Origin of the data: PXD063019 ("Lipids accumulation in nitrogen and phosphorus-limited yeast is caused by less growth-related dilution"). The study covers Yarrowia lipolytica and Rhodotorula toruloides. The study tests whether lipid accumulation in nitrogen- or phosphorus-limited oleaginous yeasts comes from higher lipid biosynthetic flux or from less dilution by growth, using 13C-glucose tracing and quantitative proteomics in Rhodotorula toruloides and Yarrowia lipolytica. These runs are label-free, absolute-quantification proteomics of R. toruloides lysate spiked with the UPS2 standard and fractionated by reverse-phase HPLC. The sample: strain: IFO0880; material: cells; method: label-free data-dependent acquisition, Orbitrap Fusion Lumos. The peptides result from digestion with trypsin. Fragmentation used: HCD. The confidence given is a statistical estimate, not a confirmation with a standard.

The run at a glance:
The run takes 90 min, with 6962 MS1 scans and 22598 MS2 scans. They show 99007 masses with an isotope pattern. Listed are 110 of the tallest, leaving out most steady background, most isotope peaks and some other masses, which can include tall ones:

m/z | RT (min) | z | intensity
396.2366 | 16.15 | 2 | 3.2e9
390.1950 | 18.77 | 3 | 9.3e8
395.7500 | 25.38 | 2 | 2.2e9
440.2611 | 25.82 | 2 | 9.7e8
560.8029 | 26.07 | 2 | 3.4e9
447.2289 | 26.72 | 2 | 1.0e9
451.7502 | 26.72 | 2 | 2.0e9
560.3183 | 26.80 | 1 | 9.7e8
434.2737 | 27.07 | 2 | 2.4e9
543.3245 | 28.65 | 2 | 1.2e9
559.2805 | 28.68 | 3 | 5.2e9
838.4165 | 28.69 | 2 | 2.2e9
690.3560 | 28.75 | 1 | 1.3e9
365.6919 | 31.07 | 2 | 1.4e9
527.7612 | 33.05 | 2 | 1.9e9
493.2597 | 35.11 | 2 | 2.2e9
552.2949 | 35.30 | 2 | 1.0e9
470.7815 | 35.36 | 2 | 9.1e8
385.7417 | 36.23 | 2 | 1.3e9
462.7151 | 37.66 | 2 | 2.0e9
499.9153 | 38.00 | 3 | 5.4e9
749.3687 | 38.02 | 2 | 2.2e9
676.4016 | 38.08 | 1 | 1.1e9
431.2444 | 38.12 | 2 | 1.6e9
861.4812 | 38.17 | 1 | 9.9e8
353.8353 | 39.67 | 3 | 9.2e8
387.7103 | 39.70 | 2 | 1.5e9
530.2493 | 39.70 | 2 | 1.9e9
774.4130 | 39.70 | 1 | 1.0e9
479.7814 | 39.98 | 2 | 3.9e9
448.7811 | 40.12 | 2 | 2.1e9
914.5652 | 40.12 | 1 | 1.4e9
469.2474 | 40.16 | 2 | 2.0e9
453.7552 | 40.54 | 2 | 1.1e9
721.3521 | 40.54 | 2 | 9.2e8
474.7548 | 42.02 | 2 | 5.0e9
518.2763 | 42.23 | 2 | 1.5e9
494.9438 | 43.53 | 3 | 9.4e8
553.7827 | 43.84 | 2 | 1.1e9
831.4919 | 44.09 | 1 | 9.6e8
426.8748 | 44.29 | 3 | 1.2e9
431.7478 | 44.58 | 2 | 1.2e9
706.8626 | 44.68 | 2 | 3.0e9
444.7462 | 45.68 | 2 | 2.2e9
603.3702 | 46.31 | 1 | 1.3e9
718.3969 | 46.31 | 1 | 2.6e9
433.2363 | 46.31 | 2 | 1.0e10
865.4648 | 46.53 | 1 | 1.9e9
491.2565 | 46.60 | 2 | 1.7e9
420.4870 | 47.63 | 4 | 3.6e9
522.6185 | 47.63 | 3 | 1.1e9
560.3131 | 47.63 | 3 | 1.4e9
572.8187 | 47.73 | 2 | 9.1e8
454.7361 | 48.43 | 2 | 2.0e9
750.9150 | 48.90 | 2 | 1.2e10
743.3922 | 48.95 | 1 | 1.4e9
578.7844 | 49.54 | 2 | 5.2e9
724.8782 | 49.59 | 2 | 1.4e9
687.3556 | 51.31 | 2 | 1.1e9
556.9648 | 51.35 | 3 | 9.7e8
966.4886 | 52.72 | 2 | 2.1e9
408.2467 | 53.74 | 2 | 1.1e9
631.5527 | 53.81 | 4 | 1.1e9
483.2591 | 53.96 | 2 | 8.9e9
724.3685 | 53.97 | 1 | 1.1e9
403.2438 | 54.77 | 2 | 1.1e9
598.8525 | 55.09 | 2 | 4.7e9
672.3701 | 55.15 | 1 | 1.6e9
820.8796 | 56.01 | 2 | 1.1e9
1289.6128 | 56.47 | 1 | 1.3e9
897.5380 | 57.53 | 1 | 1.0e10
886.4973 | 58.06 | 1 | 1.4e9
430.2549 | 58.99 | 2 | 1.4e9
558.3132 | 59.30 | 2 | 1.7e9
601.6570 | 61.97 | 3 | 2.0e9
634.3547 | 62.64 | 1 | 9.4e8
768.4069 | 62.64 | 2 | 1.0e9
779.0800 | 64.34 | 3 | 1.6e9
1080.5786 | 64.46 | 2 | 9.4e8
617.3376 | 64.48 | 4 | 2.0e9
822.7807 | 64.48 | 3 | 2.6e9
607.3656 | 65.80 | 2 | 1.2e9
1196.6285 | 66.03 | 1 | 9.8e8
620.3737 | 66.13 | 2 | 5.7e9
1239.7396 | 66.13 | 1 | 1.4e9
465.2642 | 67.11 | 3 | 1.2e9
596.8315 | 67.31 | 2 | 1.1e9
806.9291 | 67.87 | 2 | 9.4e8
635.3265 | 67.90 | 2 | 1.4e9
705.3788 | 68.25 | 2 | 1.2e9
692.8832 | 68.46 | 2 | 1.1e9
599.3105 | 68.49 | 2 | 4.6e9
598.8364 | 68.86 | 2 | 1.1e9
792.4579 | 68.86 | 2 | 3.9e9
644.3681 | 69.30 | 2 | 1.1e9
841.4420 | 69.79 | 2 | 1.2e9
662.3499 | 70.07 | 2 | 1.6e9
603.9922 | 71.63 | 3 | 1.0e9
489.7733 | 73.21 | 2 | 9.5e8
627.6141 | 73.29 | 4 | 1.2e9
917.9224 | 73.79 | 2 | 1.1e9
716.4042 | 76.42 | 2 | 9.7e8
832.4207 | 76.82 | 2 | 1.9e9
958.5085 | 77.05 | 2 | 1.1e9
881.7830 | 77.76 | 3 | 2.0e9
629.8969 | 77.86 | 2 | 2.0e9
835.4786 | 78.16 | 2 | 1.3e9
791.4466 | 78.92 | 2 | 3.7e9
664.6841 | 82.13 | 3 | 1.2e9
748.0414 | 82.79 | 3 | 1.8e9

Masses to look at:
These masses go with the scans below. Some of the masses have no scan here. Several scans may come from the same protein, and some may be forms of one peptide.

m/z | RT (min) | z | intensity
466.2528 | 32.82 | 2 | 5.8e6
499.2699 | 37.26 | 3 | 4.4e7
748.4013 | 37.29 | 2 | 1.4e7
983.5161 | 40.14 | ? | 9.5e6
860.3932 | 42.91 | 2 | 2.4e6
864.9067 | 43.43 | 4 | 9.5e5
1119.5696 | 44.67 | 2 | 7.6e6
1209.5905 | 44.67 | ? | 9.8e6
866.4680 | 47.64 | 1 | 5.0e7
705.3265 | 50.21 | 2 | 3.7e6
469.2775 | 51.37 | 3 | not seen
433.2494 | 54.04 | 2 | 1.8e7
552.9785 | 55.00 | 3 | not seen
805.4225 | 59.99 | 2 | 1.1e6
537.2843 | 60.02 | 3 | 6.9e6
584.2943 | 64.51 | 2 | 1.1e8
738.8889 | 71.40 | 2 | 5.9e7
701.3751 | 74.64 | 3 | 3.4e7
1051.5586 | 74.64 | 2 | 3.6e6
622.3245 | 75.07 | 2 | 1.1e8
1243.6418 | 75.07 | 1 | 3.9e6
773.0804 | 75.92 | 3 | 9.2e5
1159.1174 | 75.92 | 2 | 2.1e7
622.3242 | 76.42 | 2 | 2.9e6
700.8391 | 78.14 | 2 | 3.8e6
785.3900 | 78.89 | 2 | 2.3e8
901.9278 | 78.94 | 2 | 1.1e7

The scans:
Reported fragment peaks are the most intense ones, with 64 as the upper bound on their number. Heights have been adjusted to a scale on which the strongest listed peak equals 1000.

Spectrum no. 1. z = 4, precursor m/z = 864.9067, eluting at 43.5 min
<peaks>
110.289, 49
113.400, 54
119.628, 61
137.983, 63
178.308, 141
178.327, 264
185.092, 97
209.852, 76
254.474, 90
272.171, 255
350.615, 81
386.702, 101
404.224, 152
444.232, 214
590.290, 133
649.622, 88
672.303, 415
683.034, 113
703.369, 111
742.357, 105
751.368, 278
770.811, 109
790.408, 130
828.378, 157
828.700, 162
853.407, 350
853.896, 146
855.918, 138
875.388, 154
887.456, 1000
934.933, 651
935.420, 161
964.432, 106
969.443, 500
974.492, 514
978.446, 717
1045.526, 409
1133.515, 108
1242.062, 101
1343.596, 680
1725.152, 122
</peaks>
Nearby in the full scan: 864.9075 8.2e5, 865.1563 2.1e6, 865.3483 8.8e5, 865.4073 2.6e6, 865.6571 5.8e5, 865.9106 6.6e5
Matched peaks: SP internal (185.092), y8-H2O++ (386.702), y4 (404.224), y9++ (444.232), y6 (590.290), b13++ (672.303), y7 (703.369), y16-H2O++ (742.357), y16++ (751.368), y8 (790.408), b25+++ (828.378), b17++ (853.407), b9 (875.388), y9 (887.456), b18++ (934.933), b19-H2O++ (969.443), y10 (974.492), b19++ (978.446), y11 (1045.526), b23-H2O++ (1133.515), b25++ (1242.062), b13 (1343.596)
Possible sequences:
1. GREASSSAEPYHAPPPAYSPSGSQASPSLADAASR, probability 0.90
Protein: alcohol dehydrogenase (FGENESH: predicted gene_7.349, A0A0K3CGK2)

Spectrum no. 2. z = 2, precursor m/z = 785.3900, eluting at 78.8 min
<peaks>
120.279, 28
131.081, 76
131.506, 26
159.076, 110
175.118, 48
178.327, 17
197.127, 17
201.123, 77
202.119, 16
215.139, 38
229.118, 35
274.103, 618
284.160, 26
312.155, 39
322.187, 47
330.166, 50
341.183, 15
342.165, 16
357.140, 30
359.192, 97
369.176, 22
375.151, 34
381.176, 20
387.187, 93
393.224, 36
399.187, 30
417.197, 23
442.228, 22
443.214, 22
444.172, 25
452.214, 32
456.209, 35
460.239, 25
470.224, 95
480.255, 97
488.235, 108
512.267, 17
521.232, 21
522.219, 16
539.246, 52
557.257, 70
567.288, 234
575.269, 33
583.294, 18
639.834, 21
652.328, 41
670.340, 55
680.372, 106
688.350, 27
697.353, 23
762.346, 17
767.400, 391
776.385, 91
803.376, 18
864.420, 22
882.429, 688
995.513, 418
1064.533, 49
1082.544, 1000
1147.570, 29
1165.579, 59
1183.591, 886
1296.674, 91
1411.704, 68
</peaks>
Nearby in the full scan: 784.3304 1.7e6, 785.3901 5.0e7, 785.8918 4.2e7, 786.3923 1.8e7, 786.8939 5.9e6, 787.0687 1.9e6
Matched peaks: a2 (131.081), b2 (159.076), y1 (175.118), LT-H2O internal (197.127), SL internal (201.123), LT internal (215.139), DL internal (229.118), b3 (274.103), DLT-H2O internal (312.155), y2 (322.187), DLT internal (330.166), a4 (359.192), b4-H2O (369.176), b4 (387.187), y3 (393.224), DLTS internal (417.197), a5 (460.239), b5-H2O (470.224), y4 (480.255), b5 (488.235), b6-H2O (557.257), y5 (567.288), b6 (575.269), y11-H2O++ (583.294), y12-H2O++ (639.834), b7-H2O (670.340), y6 (680.372), b7 (688.350), y13-H2O++ (697.353), y7 (767.400), p-H2O++ (776.385), b8 (803.376), y8-H2O (864.420), y8 (882.429), y9 (995.513), y10-H2O (1064.533), y10 (1082.544), y11-H2O (1165.579), y11 (1183.591), y12 (1296.674), y13 (1411.704)
Possible sequences:
1. SADLTSLDSLSSAFR, probability 0.99
Protein: BY PROTMAP: gi|472581495|gb|EMS19229.1| C-3 sterol dehydrogenase [Rhodosporidium toruloides NP11] gi|647397053|emb|CDR39821.1| RHTO0S04e10154g1_1 [Rhodosporidium toruloides] (FGENESH: predicted gene_1.414, A0A0K3C6T5)

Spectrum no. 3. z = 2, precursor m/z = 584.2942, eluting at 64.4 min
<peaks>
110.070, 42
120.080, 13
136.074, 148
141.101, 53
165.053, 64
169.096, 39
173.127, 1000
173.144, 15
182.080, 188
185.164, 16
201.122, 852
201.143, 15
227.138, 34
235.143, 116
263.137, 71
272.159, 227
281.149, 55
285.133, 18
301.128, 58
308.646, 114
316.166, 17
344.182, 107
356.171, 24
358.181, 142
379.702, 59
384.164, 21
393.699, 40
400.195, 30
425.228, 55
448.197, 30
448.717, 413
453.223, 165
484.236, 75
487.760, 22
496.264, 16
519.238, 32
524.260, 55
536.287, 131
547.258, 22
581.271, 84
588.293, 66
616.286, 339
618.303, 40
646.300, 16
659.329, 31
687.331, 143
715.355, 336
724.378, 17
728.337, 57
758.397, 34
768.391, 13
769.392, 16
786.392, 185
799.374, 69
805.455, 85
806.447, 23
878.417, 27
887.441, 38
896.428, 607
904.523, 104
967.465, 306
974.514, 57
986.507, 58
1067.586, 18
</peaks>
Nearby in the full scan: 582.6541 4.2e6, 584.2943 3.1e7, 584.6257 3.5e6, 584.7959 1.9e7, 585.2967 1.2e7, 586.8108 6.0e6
Matched peaks: imm H (110.070), imm F (120.080), imm Y (136.074), AP-CO internal (141.101), AP internal (169.096), a2 (173.127), y1 (182.080), b2 (201.122), y2-H2O (263.137), b3 (272.159), y2 (281.149), FH internal (285.133), HY internal (301.128), PAF internal (316.166), AFH internal (356.171), y6++ (400.195), FHY internal (448.197), y7++ (448.717), PAFH internal (453.223), y8++ (484.236), y4 (581.271), PAFHY internal (616.286), PAFHYV internal (715.355), b7 (724.378), y5 (728.337), y6 (799.374), b8 (887.441), y7 (896.428), y8 (967.465), b9 (986.507)
Possible sequences:
1. SLAPAFHYVY, probability 0.99
Protein: BY PROTMAP: gi|472580857|gb|EMS18624.1| Xaa-Pro dipeptidase [Rhodosporidium toruloides NP11] gi|647403497|emb|CDR49611.1| RHTO0S28e01640g1_1 [Rhodosporidium toruloides] (FGENESH: predicted gene_5.200, A0A0K3CAP4)

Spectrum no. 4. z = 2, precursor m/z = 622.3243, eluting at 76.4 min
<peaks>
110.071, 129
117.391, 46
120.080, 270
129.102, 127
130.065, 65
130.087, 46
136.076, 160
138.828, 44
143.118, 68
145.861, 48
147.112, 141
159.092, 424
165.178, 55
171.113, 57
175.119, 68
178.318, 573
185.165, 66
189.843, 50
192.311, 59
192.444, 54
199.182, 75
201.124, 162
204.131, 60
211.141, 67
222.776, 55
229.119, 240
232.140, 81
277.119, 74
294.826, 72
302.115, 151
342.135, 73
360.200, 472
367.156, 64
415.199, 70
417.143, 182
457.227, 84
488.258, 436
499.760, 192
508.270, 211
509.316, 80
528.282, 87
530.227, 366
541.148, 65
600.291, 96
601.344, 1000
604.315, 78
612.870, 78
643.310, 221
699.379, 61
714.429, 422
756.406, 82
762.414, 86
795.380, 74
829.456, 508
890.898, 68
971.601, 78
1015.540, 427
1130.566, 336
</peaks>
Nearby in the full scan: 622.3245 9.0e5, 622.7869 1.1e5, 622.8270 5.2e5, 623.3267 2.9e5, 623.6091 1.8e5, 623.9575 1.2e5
Matched peaks: imm W (159.092), y1 (175.119), a2 (201.124), b2 (229.119), y2 (232.140), DW internal (302.115), y4 (360.200), b3 (415.199), DWD internal (417.143), y5 (488.258), y9-NH3++ (499.760), y9++ (508.270), WDIL internal (528.282), b4 (530.227), y6 (601.344), b5 (643.310), y7 (714.429), y8 (829.456), y9 (1015.540), y10 (1130.566)
Possible sequences:
1. IDWDILQGAGR, probability 0.99
Protein: NADH dehydrogenase [ubiquinone] iron-sulfur protein 4, mitochondrial (FGENESH: predicted gene_11.279, A0A0K3CML2)

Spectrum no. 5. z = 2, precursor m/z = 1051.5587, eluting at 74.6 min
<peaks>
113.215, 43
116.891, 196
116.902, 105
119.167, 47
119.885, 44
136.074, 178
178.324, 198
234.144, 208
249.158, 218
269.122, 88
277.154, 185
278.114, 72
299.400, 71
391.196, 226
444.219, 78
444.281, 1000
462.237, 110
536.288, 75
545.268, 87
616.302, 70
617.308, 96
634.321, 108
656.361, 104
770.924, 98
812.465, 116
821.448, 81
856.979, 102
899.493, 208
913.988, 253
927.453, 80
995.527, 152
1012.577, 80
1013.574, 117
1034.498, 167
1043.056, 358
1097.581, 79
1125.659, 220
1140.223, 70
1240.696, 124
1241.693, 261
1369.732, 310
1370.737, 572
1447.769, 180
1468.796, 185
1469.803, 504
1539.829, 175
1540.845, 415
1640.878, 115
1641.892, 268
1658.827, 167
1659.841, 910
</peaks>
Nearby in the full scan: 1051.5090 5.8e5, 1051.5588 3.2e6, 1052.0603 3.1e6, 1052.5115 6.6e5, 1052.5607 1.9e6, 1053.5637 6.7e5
Matched peaks: imm Y (136.074), y2 (234.144), a2 (249.158), b2 (277.154), YN internal (278.114), b3 (391.196), b4-H2O (444.219), y4 (444.281), b4 (462.237), b5-H2O (545.268), b6-H2O (616.302), b6 (634.321), y6 (656.361), y7 (812.465), y8 (899.493), y9 (1012.577), p-NH3++ (1043.056), y10 (1125.659), y11 (1240.696), y12 (1369.732), y13 (1468.796), y14 (1539.829), y15 (1640.878), b15 (1658.827)
Possible sequences:
1. LYNATAVEDLISRPDPLSK, probability 0.99
Protein: Thiazole biosynthetic enzyme (FGENESH: predicted gene_9.38, A0A0K3CNT2)

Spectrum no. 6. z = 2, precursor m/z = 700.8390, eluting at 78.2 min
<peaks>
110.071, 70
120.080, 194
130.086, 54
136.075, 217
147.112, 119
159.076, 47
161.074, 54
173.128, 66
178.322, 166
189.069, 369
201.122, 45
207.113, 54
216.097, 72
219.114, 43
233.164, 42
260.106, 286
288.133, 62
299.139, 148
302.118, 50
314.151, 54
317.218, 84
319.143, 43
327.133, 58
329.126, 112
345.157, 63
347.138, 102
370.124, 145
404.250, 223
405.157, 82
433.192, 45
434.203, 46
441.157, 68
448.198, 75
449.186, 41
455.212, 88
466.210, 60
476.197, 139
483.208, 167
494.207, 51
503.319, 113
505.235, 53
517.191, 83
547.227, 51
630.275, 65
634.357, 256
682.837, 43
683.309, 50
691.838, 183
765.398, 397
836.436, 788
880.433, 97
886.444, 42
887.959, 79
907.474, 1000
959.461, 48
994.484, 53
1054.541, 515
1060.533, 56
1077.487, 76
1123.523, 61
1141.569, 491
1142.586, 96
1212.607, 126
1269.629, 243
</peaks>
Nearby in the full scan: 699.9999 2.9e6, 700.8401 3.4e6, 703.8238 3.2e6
Matched peaks: imm F (120.080), y1-NH3 (130.086), y1 (147.112), AS internal (159.076), a2 (161.074), b2 (189.069), GAS internal (216.097), FA internal (219.114), b3 (260.106), y3 (317.218), a4 (319.143), b4-H2O (329.126), b4 (347.138), y4 (404.250), AMMV internal (433.192), MMVS internal (449.186), a5 (466.210), b5-H2O (476.197), b5 (494.207), y5 (503.319), b6-H2O (547.227), y6 (634.357), p-H2O++ (691.838), y7 (765.398), y8 (836.436), y9 (907.474), y10 (1054.541), y11 (1141.569), y12 (1212.607), y13 (1269.629)
Possible sequences:
1. MGASFAAMMVSGIK, probability 0.99
Protein: Thiazole biosynthetic enzyme (FGENESH: predicted gene_9.38, A0A0K3CNT2)

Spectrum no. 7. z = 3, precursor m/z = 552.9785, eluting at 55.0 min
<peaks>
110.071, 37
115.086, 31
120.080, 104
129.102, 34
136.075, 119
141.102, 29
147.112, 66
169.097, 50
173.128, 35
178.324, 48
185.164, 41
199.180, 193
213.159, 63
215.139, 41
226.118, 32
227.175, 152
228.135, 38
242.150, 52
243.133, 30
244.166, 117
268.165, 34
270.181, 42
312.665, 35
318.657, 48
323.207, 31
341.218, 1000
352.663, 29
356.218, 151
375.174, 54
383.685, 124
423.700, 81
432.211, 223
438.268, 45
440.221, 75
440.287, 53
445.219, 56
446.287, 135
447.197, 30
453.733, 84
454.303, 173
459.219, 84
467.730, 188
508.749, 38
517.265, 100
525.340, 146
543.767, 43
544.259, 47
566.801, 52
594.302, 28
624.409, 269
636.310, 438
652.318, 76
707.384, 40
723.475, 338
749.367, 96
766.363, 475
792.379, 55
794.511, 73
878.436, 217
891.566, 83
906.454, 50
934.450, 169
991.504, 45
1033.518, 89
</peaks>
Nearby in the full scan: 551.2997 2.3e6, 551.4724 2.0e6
Matched peaks: imm F (120.080), y1-H2O (129.102), imm Y (136.075), PA-CO internal (141.102), y1 (147.112), PA internal (169.097), y2 (244.166), PAV internal (268.165), AVV internal (270.181), y3-H2O (323.207), y3 (341.218), b6-NH3++ (375.174), b6++ (383.685), b7-NH3++ (423.700), b7++ (432.211), PAVVA internal (438.268), y9++ (446.287), QGFN internal (447.197), y4 (454.303), b8-NH3++ (459.219), b8++ (467.730), b9-NH3++ (508.749), b9++ (517.265), y5 (525.340), b10++ (566.801), y6 (624.409), b5 (652.318), b13++ (707.384), y7 (723.475), b6 (766.363), y8 (794.511), y9 (891.566), a8 (906.454), b8 (934.450), b9 (1033.518)
Possible sequences:
1. YRQGFNPAVVAIPPK, probability 0.99
Protein: phosphogluconate dehydrogenase (NADP(+)-dependent, decarboxylating) (FGENESH: predicted gene_13.140, A0A0K3CLC4)

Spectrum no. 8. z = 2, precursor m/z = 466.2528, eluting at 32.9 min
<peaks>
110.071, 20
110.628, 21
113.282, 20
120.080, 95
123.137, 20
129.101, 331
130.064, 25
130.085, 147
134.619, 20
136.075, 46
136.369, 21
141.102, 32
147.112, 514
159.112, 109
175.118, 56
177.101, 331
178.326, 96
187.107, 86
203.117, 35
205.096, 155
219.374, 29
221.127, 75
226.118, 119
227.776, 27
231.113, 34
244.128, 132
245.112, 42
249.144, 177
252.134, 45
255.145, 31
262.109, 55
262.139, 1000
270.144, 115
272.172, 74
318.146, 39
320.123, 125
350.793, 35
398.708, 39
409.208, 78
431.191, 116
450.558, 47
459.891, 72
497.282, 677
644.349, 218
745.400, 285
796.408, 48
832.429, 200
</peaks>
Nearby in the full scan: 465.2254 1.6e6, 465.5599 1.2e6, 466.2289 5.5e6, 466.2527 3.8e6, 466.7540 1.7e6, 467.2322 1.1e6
Matched peaks: imm F (120.080), a2 (159.112), y1 (175.118), b2 (187.107), y4++ (249.144), y2-NH3 (255.145), b3-H2O (270.144), y2 (272.172), y4 (497.282), y5 (644.349), y6 (745.400), y7 (832.429)
Possible sequences:
1. VSTFPQPR, probability 0.95
Protein: FGENESH: predicted gene_7.461 protein (FGENESH: predicted gene_7.461, A0A0K3CI88)

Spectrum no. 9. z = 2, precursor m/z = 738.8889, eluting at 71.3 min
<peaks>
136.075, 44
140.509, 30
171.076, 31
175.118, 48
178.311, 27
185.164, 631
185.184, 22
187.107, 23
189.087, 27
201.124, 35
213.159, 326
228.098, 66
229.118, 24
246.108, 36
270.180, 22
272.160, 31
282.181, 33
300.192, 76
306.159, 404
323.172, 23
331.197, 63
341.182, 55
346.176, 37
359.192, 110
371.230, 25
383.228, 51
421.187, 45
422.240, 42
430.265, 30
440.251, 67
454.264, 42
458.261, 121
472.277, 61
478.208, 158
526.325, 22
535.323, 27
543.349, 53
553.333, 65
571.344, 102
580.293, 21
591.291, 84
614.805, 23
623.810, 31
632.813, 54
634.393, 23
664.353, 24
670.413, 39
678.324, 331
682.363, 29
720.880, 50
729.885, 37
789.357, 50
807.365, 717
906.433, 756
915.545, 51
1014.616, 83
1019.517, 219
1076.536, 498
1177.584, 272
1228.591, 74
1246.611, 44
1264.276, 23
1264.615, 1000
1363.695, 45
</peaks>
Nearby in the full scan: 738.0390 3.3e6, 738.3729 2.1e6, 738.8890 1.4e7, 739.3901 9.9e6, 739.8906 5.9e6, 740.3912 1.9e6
Matched peaks: ST-H2O internal (171.076), y1 (175.118), a2 (185.164), VS internal (187.107), ST internal (189.087), SL internal (201.124), b2 (213.159), STG-H2O internal (228.098), VE internal (229.118), STG internal (246.108), GLV internal (270.180), TGL internal (272.160), b3-H2O (282.181), b3 (300.192), y2 (306.159), STGL internal (359.192), TGLV internal (371.230), b4-H2O (383.228), y3 (421.187), a5 (430.265), b5-H2O (440.251), b5 (458.261), y4 (478.208), a6 (543.349), b6-H2O (553.333), b6 (571.344), y11-H2O++ (580.293), y5 (591.291), y12-H2O++ (623.810), y12++ (632.813), b7 (670.413), y6 (678.324), p-H2O++ (729.885), y7-H2O (789.357), y7 (807.365), y8 (906.433), y9 (1019.517), y10 (1076.536), y11 (1177.584), y12-H2O (1246.611), y12 (1264.615), y13 (1363.695)
Possible sequences:
1. LVSTGLVESLGDMR, probability 0.99
Protein: Thiazole biosynthetic enzyme (FGENESH: predicted gene_9.38, A0A0K3CNT2)

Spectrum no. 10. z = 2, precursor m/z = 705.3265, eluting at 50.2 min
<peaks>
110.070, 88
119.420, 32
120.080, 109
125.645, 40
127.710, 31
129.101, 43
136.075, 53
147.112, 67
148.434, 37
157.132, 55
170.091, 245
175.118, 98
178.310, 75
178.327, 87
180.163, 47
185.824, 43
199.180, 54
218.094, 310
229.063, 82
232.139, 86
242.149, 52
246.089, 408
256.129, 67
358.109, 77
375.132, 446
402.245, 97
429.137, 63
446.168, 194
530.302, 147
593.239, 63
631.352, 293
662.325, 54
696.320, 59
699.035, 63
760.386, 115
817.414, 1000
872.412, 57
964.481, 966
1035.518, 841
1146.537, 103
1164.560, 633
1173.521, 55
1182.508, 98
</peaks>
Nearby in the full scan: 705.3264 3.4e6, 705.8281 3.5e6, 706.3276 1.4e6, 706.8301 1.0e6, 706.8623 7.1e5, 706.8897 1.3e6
Matched peaks: imm F (120.080), y1 (175.118), a2 (218.094), b2-NH3 (229.063), y2 (232.139), AGL internal (242.149), b2 (246.089), b3-NH3 (358.109), b3 (375.132), y4 (402.245), b4-NH3 (429.137), b4 (446.168), y6 (530.302), b5 (593.239), y7 (631.352), p-H2O++ (696.320), y8 (760.386), y9 (817.414), y10 (964.481), y11 (1035.518), y12 (1164.560)
Possible sequences:
1. NMEAFGETGAGLGR, probability 0.99
Protein: BY PROTMAP: gi|472583760|gb|EMS21384.1| G2/M transition checkpoint protein Sum2 [Rhodosporidium toruloides NP11] gi|647402178|emb|CDR48458.1| RHTO0S18e00496g1_1 [Rhodosporidium toruloides] (FGENESH: predicted gene_4.111, A0A0K3C9P0)

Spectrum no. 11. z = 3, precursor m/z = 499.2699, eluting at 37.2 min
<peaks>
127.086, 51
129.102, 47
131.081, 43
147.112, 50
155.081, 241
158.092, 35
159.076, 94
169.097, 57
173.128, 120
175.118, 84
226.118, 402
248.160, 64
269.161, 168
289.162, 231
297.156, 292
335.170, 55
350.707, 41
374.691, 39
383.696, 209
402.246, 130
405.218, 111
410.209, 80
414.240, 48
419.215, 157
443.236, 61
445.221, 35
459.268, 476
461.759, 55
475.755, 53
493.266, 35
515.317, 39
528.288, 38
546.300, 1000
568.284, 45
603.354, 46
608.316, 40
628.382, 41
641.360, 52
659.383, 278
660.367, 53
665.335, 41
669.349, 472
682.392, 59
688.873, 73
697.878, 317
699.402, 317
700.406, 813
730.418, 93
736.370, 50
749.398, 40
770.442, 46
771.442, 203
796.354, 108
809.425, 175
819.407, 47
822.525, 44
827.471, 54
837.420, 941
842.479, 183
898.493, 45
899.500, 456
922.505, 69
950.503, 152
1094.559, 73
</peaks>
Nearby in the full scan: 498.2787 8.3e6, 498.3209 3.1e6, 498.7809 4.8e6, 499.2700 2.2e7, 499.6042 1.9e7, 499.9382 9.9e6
Matched peaks: a2 (131.081), y1-NH3 (158.092), b2 (159.076), PA internal (169.097), y1 (175.118), y3 (289.162), b7++ (335.170), b8-H2O++ (374.691), b8++ (383.696), y4 (402.246), b9-H2O++ (410.209), y9++ (414.240), b9++ (419.215), b5 (443.236), y5 (459.268), b10++ (475.755), p-H2O+++ (493.266), y6-H2O (528.288), y6 (546.300), y7 (659.383), y14-H2O++ (660.367), y15-H2O++ (688.873), y15++ (697.878), y8 (730.418), a9 (809.425), b9-H2O (819.407), y9 (827.471), b9 (837.420), a10 (922.505), b10 (950.503), b12 (1094.559)
Possible sequences:
1. TGGARPEPALSGLGGR, probability 0.99
Protein: alcohol dehydrogenase (FGENESH: predicted gene_7.349, A0A0K3CGK2)

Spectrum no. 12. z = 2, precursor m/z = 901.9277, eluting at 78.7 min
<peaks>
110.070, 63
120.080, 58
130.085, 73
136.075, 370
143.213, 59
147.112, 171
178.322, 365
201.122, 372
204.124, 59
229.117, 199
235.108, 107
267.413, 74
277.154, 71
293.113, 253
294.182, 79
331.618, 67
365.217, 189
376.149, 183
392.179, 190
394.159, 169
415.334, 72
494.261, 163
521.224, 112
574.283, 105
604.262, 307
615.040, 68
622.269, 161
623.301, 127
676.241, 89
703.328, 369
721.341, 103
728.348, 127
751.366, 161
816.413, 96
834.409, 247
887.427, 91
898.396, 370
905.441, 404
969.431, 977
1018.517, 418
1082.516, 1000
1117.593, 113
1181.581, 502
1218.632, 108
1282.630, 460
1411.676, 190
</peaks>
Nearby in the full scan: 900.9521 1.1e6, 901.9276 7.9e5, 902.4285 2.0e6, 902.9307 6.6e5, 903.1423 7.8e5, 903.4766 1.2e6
Matched peaks: imm F (120.080), y1-NH3 (130.085), imm Y (136.075), y1 (147.112), a2 (201.122), b2 (229.117), y2-NH3 (277.154), YE internal (293.113), y2 (294.182), y3 (365.217), YET-H2O internal (376.149), b3 (392.179), YET internal (394.159), y4 (494.261), b4 (521.224), b5-H2O (604.262), b5 (622.269), y5 (623.301), b6-H2O (703.328), b6 (721.341), y6 (751.366), b7-H2O (816.413), y7 (898.396), y8 (969.431), y9-CH4SO (1018.517), y9 (1082.516), y10 (1181.581), y11-CH4SO (1218.632), y11 (1282.630), y12 (1411.676)
Possible sequences:
1. DIYETVLAM[Oxidation]QEEAFK, probability 0.99
Protein: BY PROTMAP: gi|472580857|gb|EMS18624.1| Xaa-Pro dipeptidase [Rhodosporidium toruloides NP11] gi|647403497|emb|CDR49611.1| RHTO0S28e01640g1_1 [Rhodosporidium toruloides] (FGENESH: predicted gene_5.200, A0A0K3CAP4)

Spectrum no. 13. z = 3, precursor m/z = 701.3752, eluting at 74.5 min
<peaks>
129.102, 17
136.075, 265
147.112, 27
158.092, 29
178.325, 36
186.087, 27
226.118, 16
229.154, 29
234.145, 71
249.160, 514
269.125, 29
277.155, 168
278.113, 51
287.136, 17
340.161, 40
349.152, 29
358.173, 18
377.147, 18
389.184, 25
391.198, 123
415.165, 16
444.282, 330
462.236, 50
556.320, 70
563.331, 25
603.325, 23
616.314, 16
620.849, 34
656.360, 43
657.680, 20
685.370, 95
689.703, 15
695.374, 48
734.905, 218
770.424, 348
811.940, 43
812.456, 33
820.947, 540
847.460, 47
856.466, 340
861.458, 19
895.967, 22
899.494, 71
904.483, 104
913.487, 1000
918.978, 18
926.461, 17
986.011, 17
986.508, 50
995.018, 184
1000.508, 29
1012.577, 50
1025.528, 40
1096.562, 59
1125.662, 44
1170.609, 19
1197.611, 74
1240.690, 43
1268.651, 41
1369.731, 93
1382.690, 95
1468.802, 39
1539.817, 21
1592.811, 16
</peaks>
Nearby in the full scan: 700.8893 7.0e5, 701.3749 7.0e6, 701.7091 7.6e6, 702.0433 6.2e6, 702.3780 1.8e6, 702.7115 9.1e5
Same neutral mass as scan 5, in a different charge state and at about the same time. Shared peaks include that scan's y6, y7, y8, y9, y10, y11, y12 and y13.
Matched peaks: y1-H2O (129.102), imm Y (136.075), y1 (147.112), NA-CO internal (158.092), NA internal (186.087), y2 (234.145), a2 (249.160), NAT-H2O internal (269.125), b2 (277.155), YN internal (278.113), NAT internal (287.136), YNA internal (349.152), NATA internal (358.173), b3 (391.198), y4 (444.282), b4 (462.236), y10++ (563.331), b6-H2O (616.314), y11++ (620.849), y6 (656.360), y12++ (685.370), p-H2O+++ (695.374), y13++ (734.905), y14++ (770.424), y15-H2O++ (811.940), y7 (812.456), y15++ (820.947), y16-H2O++ (847.460), y16++ (856.466), y8 (899.494), y17-H2O++ (904.483), y17++ (913.487), y18-H2O++ (986.011), y18-NH3++ (986.508), y18++ (995.018), y9 (1012.577), y10 (1125.662), y11 (1240.690), y12 (1369.731), y13 (1468.802)
Possible sequences:
1. LYNATAVEDLISRPDPLSK, probability 0.99
Protein: Thiazole biosynthetic enzyme (FGENESH: predicted gene_9.38, A0A0K3CNT2)

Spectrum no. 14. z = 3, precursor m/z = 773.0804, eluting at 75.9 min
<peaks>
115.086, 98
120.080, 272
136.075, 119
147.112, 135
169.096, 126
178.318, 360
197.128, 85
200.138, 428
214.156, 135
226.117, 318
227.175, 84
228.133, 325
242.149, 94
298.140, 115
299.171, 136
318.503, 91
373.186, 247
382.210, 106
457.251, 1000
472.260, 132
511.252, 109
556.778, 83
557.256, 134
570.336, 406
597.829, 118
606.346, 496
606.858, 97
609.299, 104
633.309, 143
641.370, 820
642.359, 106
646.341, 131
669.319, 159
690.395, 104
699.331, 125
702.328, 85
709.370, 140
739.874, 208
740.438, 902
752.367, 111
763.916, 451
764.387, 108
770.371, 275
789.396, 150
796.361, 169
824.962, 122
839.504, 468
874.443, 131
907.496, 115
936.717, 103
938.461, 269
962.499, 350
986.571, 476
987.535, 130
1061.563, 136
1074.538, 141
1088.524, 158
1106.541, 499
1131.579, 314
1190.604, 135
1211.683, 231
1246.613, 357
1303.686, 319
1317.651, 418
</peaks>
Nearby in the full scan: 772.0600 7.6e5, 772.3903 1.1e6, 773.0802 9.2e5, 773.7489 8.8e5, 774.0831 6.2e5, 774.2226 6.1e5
Matched peaks: a2 (115.086), imm F (120.080), AP internal (169.096), PQ internal (226.117), PAE internal (298.140), PQF internal (373.186), b5 (382.210), y5 (457.251), b6 (511.252), PAESAT internal (557.256), y6 (570.336), y12-NH3++ (597.829), y12++ (606.346), y7 (641.370), PQFVVA internal (642.359), b8 (669.319), y14++ (690.395), y8 (740.438), b9-H2O (752.367), b9 (770.371), y17++ (824.962), y9 (839.504), b11 (938.461), y10 (986.571), b13-H2O (1088.524), b13 (1106.541), y12 (1211.683)
Possible sequences:
1. AAAPAESATPAPAPQFVVALPGAGR, probability 0.99
Protein: FGENESH: predicted gene_8.231 protein (FGENESH: predicted gene_8.231, A0A0K3CJ44)

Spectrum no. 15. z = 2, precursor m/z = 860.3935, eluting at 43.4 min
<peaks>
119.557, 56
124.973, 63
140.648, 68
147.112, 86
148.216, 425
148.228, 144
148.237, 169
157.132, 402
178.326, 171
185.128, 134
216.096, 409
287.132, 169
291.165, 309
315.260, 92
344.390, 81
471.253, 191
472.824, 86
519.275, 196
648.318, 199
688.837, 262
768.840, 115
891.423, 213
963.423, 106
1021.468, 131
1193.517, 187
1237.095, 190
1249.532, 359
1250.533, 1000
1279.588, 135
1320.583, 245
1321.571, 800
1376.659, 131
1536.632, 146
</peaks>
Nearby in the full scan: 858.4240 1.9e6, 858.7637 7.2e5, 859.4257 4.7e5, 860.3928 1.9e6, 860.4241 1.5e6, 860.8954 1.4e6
Matched peaks: y1 (147.112), a2 (157.132), b2 (185.128), SQA internal (287.132), y3 (291.165), b5 (471.253), y5 (519.275), y6 (648.318), y8 (891.423), y12 (1249.532)
Possible sequences:
1. AISQAGGDEGWEEVGSK, probability 0.99
Protein: Ubiquitin carboxyl-terminal hydrolase (FGENESH: predicted gene_4.117, A0A0K3CD58)

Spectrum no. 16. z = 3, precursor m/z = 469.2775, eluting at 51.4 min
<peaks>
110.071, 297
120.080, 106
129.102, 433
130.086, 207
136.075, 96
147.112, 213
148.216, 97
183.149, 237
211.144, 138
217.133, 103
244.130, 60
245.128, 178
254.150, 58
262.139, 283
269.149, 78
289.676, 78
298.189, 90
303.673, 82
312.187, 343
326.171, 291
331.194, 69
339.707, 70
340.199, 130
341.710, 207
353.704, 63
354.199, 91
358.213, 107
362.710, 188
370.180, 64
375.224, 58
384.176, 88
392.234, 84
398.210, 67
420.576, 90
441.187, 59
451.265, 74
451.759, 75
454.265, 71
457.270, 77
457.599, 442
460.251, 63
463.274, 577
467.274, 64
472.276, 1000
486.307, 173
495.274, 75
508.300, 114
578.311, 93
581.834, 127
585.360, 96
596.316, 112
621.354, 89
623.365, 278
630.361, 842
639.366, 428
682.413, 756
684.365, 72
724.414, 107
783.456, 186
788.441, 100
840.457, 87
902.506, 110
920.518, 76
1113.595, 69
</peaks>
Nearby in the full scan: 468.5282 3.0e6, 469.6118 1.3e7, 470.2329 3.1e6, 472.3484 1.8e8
Matched peaks: imm H (110.071), imm F (120.080), y1-H2O (129.102), y1-NH3 (130.086), y1 (147.112), PL-CO internal (183.149), PL internal (211.144), PF-CO internal (217.133), y2-H2O (244.130), PF internal (245.128), y2 (262.139), b5-NH3++ (303.673), b5++ (312.187), PLD internal (326.171), y6++ (341.710), b6-H2O++ (353.704), b6-NH3++ (354.199), PFL internal (358.213), b6++ (362.710), y3 (375.224), y7++ (392.234), y8-H2O++ (451.759), y4-H2O (454.265), p-H2O+++ (463.274), y4 (472.276), b4 (486.307), PFLH internal (495.274), y9-H2O++ (508.300), y10-H2O++ (581.834), y5 (585.360), PFLHT internal (596.316), b11-H2O++ (621.354), b5 (623.365), b11++ (630.361), y11++ (639.366), y6 (682.413), b6 (724.414), y7 (783.456), y8-H2O (902.506), y8 (920.518)
Possible sequences:
1. KPFLHTPLPLDK, probability 0.99
Protein: glutamate-5-semialdehyde dehydrogenase (FGENESH: predicted gene_8.504, A0A0K3CIN0)

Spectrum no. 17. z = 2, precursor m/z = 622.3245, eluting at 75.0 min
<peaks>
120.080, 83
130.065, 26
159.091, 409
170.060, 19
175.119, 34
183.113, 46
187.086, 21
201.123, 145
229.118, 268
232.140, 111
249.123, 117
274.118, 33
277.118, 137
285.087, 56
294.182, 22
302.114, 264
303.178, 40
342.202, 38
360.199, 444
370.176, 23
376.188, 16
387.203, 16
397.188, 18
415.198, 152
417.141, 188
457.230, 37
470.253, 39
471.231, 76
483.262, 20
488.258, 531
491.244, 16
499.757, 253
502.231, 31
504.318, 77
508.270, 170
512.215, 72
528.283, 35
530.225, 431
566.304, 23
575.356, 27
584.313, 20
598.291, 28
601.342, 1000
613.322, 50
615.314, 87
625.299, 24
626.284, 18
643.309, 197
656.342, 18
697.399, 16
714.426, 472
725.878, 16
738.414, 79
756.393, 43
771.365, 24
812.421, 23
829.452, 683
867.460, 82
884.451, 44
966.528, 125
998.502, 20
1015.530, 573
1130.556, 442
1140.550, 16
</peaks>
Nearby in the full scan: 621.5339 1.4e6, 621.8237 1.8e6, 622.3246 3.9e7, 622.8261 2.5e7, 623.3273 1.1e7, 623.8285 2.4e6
The same precursor as scan 4. The peaks in common include scan 4's y4, y5, y6, y7, y8, y9, y9++ and y10.
Matched peaks: imm W (159.091), y1 (175.119), a2 (201.123), b2 (229.118), y2 (232.140), DW-CO internal (274.118), DW internal (302.114), y3 (303.178), DIL internal (342.202), y4 (360.199), a3 (387.203), b3-H2O (397.188), b3 (415.198), DWD internal (417.141), y5-NH3 (471.231), y5 (488.258), y9-NH3++ (499.757), a4 (502.231), y9++ (508.270), b4-H2O (512.215), WDIL internal (528.283), b4 (530.225), y6-NH3 (584.313), y6 (601.342), p-H2O++ (613.322), a5 (615.314), b5-H2O (625.299), b5 (643.309), y7-NH3 (697.399), y7 (714.426), b6 (756.393), y8-NH3 (812.421), y8 (829.452), b7 (884.451), y9-NH3 (998.502), y9 (1015.530), y10 (1130.556)
Possible sequences:
1. IDWDILQGAGR, probability 0.99
Protein: NADH dehydrogenase [ubiquinone] iron-sulfur protein 4, mitochondrial (FGENESH: predicted gene_11.279, A0A0K3CML2)

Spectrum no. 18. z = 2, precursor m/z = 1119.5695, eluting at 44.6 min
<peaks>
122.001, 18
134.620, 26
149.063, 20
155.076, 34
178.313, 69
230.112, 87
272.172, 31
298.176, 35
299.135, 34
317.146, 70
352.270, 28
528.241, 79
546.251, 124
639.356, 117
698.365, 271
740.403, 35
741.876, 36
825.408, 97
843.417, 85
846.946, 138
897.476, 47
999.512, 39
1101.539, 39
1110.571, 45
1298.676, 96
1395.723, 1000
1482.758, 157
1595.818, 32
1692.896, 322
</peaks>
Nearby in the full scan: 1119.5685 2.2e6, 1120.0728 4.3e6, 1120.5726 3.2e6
Matched peaks: b2 (230.112), y2 (272.172), PLS internal (298.176), b3-H2O (299.135), b3 (317.146), b5-H2O (528.241), b5 (546.251), y6 (639.356), y14++ (698.365), y7 (740.403), y15++ (741.876), b8-H2O (825.408), b8 (843.417), y17++ (846.946), y18++ (897.476), y10 (999.512), p-H2O++ (1110.571), y13 (1298.676), y14 (1395.723), y15 (1482.758), y16 (1595.818), y17 (1692.896)
Possible sequences:
1. TQSQTPLSPPTTTASTPAQAPR, probability 0.99
Protein: Ubiquitin carboxyl-terminal hydrolase (FGENESH: predicted gene_4.117, A0A0K3CD58)

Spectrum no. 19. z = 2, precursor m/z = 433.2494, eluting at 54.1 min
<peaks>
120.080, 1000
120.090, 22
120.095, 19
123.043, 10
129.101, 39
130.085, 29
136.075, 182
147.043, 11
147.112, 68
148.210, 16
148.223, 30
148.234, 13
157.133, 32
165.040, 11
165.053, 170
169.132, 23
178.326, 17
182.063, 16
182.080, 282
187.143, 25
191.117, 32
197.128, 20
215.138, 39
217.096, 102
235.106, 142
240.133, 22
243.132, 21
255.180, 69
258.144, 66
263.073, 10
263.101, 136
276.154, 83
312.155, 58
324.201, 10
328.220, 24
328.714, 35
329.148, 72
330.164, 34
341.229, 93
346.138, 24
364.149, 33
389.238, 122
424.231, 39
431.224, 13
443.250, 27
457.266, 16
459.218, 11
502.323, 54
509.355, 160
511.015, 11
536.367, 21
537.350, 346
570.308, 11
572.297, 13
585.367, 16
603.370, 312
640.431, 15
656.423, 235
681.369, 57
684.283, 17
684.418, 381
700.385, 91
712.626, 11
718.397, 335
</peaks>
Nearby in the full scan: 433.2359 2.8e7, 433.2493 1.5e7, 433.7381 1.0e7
Matched peaks: no assignments
Possible sequences: no reliable match
Part of the spectrum fits: FDTLIEK (2+), giving y1 (147.112), b2 (263.101), y2 (276.154), b3 (364.149), y3 (389.238), y4 (502.323), y5 (603.370), y6 (718.397)

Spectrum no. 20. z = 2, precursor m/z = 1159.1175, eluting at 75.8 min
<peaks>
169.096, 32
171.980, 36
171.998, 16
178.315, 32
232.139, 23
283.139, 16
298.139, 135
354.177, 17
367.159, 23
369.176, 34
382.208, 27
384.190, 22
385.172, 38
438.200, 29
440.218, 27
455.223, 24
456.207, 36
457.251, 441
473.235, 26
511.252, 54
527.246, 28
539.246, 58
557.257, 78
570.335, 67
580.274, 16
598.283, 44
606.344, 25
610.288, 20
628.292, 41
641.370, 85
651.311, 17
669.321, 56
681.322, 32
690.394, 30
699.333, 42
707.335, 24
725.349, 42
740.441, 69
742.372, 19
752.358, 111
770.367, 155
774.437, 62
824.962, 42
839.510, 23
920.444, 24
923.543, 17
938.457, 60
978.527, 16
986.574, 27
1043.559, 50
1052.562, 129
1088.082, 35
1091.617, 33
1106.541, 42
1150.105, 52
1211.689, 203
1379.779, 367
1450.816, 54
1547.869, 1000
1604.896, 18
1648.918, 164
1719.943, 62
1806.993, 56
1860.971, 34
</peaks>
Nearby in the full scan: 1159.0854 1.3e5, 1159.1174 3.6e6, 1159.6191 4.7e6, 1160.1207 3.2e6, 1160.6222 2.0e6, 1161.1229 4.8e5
Same neutral mass as scan 14, at another charge and at about the same time. Recurring here: scan 14's y7, y8, y9, y10, y12, y12++, y14++ and y17++.
Matched peaks: AP internal (169.096), y2 (232.139), PGAG internal (283.139), PAE internal (298.139), APAE internal (369.176), b5 (382.208), PAES internal (385.172), PAESA internal (456.207), y5 (457.251), b6 (511.252), PAESAT internal (557.257), y6 (570.335), b7-H2O (580.274), b7 (598.283), y12++ (606.344), y7 (641.370), b8-H2O (651.311), b8 (669.321), y14++ (690.394), y8 (740.441), a9 (742.372), b9-H2O (752.358), b9 (770.367), y16++ (774.437), y17++ (824.962), y9 (839.510), b11-H2O (920.444), b11 (938.457), y10 (986.574), y22-H2O++ (1043.559), y22++ (1052.562), y23++ (1088.082), b13 (1106.541), p-H2O++ (1150.105), y12 (1211.689), y14 (1379.779), y15 (1450.816), y16 (1547.869), y17 (1648.918), y18 (1719.943), y19 (1806.993), b20 (1860.971)
Possible sequences:
1. AAAPAESATPAPAPQFVVALPGAGR, probability 0.99
Protein: FGENESH: predicted gene_8.231 protein (FGENESH: predicted gene_8.231, A0A0K3CJ44)

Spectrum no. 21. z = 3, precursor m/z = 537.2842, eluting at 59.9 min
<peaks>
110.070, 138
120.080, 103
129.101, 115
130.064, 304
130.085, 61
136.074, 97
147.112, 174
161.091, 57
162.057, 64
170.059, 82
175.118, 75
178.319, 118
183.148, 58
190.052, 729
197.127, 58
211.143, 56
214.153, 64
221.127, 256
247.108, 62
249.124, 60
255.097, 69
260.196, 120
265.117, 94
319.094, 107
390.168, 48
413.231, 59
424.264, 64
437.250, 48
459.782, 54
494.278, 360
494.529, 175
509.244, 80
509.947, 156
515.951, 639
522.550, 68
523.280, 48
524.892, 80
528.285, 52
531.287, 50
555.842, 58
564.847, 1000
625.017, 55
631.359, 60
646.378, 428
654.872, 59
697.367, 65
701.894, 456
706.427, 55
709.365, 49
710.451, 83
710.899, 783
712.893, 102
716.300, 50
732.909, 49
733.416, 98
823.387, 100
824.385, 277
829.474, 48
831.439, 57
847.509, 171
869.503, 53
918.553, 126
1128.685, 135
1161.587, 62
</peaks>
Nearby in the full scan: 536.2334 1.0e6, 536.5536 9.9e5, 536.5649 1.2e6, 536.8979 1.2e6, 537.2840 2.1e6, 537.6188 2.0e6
Matched peaks: imm H (110.070), y1-H2O (129.101), y1-NH3 (130.085), imm Y (136.074), y1 (147.112), a1 (162.057), PL-CO internal (183.148), b1 (190.052), PL internal (211.143), b2-CH4SO (255.097), y2 (260.196), b2 (319.094), y7++ (424.264), y8++ (459.782), p-CH4SO+++ (515.951), p-H2O+++ (531.287), y10-H2O++ (555.842), y10++ (564.847), y11++ (646.378), y12-H2O++ (701.894), y6 (710.451), y12++ (710.899), y7 (847.509), y8 (918.553), y10 (1128.685)
Possible sequences:
1. [Acetyl]-M[Oxidation]EYPLAHSHLLLK, probability 0.99
Protein: BY PROTMAP: gi|472580857|gb|EMS18624.1| Xaa-Pro dipeptidase [Rhodosporidium toruloides NP11] gi|647403497|emb|CDR49611.1| RHTO0S28e01640g1_1 [Rhodosporidium toruloides] (FGENESH: predicted gene_5.200, A0A0K3CAP4)

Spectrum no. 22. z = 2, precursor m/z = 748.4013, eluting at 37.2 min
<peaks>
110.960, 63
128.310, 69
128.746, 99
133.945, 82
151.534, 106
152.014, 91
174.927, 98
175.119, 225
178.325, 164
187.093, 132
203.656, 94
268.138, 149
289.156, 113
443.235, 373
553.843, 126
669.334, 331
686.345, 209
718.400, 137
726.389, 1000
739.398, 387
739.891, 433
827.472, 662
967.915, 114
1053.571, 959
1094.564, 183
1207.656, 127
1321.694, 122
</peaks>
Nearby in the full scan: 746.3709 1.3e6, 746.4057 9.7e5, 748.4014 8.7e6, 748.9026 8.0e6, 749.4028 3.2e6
The same neutral mass as scan 11, at another charge and at about the same time. The peaks in common include scan 11's b5, b12, y1 and y9.
Matched peaks: y1 (175.119), b5 (443.235), b7 (669.334), p-H2O++ (739.398), p-NH3++ (739.891), y9 (827.472), y11 (1053.571), b12 (1094.564), b13 (1207.656), b15 (1321.694)
Possible sequences:
1. TGGARPEPALSGLGGR, probability 0.90
Protein: alcohol dehydrogenase (FGENESH: predicted gene_7.349, A0A0K3CGK2)

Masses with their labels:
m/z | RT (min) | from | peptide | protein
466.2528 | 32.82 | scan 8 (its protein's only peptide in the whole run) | VSTFPQPR | FGENESH: predicted gene_7.461 protein (A0A0K3CI88) (rests on one peptide)
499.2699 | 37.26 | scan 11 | TGGARPEPALSGLGGR | alcohol dehydrogenase (A0A0K3CGK2)
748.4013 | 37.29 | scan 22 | TGGARPEPALSGLGGR | alcohol dehydrogenase (A0A0K3CGK2)
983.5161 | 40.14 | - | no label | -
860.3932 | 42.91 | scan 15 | AISQAGGDEGWEEVGSK | Ubiquitin carboxyl-terminal hydrolase (A0A0K3CD58)
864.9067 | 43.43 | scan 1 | GREASSSAEPYHAPPPAYSPSGSQASPSLADAASR | alcohol dehydrogenase (A0A0K3CGK2)
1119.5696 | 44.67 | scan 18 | TQSQTPLSPPTTTASTPAQAPR | Ubiquitin carboxyl-terminal hydrolase (A0A0K3CD58)
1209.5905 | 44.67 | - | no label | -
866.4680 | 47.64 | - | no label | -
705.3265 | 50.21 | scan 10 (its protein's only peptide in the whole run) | NMEAFGETGAGLGR | BY PROTMAP: gi|472583760|gb|EMS21384.1| G2/M transition checkpoint protein Sum2 [Rhodosporidium toruloides NP11] gi|647402178|emb|CDR48458.1| RHTO0S18e00496g1_1 [Rhodosporidium toruloides] (A0A0K3C9P0) (rests on one peptide)
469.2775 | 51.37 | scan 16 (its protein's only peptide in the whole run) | KPFLHTPLPLDK | glutamate-5-semialdehyde dehydrogenase (A0A0K3CIN0) (rests on one peptide)
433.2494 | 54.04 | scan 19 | no label | -
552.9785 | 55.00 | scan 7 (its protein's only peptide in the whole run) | YRQGFNPAVVAIPPK | phosphogluconate dehydrogenase (NADP(+)-dependent, decarboxylating) (A0A0K3CLC4) (rests on one peptide)
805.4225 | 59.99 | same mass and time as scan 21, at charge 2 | [Acetyl]-M[Oxidation]EYPLAHSHLLLK | BY PROTMAP: gi|472580857|gb|EMS18624.1| Xaa-Pro dipeptidase [Rhodosporidium toruloides NP11] gi|647403497|emb|CDR49611.1| RHTO0S28e01640g1_1 [Rhodosporidium toruloides] (A0A0K3CAP4)
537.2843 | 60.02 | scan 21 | [Acetyl]-M[Oxidation]EYPLAHSHLLLK | BY PROTMAP: gi|472580857|gb|EMS18624.1| Xaa-Pro dipeptidase [Rhodosporidium toruloides NP11] gi|647403497|emb|CDR49611.1| RHTO0S28e01640g1_1 [Rhodosporidium toruloides] (A0A0K3CAP4)
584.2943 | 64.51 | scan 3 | SLAPAFHYVY | BY PROTMAP: gi|472580857|gb|EMS18624.1| Xaa-Pro dipeptidase [Rhodosporidium toruloides NP11] gi|647403497|emb|CDR49611.1| RHTO0S28e01640g1_1 [Rhodosporidium toruloides] (A0A0K3CAP4)
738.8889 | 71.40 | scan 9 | LVSTGLVESLGDMR | Thiazole biosynthetic enzyme (A0A0K3CNT2)
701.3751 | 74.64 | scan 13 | LYNATAVEDLISRPDPLSK | Thiazole biosynthetic enzyme (A0A0K3CNT2)
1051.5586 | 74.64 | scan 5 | LYNATAVEDLISRPDPLSK | Thiazole biosynthetic enzyme (A0A0K3CNT2)
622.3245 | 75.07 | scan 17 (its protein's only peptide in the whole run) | IDWDILQGAGR | NADH dehydrogenase [ubiquinone] iron-sulfur protein 4, mitochondrial (A0A0K3CML2) (rests on one peptide)
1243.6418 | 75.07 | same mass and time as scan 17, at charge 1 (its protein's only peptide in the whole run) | IDWDILQGAGR | NADH dehydrogenase [ubiquinone] iron-sulfur protein 4, mitochondrial (A0A0K3CML2) (rests on one peptide)
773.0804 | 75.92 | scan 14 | AAAPAESATPAPAPQFVVALPGAGR | FGENESH: predicted gene_8.231 protein (A0A0K3CJ44)
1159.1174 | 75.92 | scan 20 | AAAPAESATPAPAPQFVVALPGAGR | FGENESH: predicted gene_8.231 protein (A0A0K3CJ44)
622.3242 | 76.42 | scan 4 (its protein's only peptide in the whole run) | IDWDILQGAGR | NADH dehydrogenase [ubiquinone] iron-sulfur protein 4, mitochondrial (A0A0K3CML2) (rests on one peptide)
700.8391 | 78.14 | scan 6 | MGASFAAMMVSGIK | Thiazole biosynthetic enzyme (A0A0K3CNT2)
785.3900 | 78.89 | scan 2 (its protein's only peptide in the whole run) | SADLTSLDSLSSAFR | BY PROTMAP: gi|472581495|gb|EMS19229.1| C-3 sterol dehydrogenase [Rhodosporidium toruloides NP11] gi|647397053|emb|CDR39821.1| RHTO0S04e10154g1_1 [Rhodosporidium toruloides] (A0A0K3C6T5) (rests on one peptide)
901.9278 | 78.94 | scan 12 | DIYETVLAM[Oxidation]QEEAFK | BY PROTMAP: gi|472580857|gb|EMS18624.1| Xaa-Pro dipeptidase [Rhodosporidium toruloides NP11] gi|647403497|emb|CDR49611.1| RHTO0S28e01640g1_1 [Rhodosporidium toruloides] (A0A0K3CAP4)

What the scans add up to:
- Scans 1, 11 and 22: 2 peptides of alcohol dehydrogenase (FGENESH: predicted gene_7.349, A0A0K3CGK2). These scans cover residues 189-204 and 1321-1355 of its 2991 residues.
- Scans 3, 12 and 21: 3 peptides of BY PROTMAP: gi|472580857|gb|EMS18624.1| Xaa-Pro dipeptidase [Rhodosporidium toruloides NP11] gi|647403497|emb|CDR49611.1| RHTO0S28e01640g1_1 [Rhodosporidium toruloides] (FGENESH: predicted gene_5.200, A0A0K3CAP4). These scans cover residues 1-13, 23-32 and 299-313 of its 485 residues.
- Scans 5, 6, 9 and 13: 3 peptides of Thiazole biosynthetic enzyme (FGENESH: predicted gene_9.38, A0A0K3CNT2). These scans cover residues 210-228, 283-296 and 334-347 of its 383 residues.
- Scans 15 and 18: 2 peptides of Ubiquitin carboxyl-terminal hydrolase (FGENESH: predicted gene_4.117, A0A0K3CD58). These scans cover residues 389-410 and 723-739 of its 974 residues.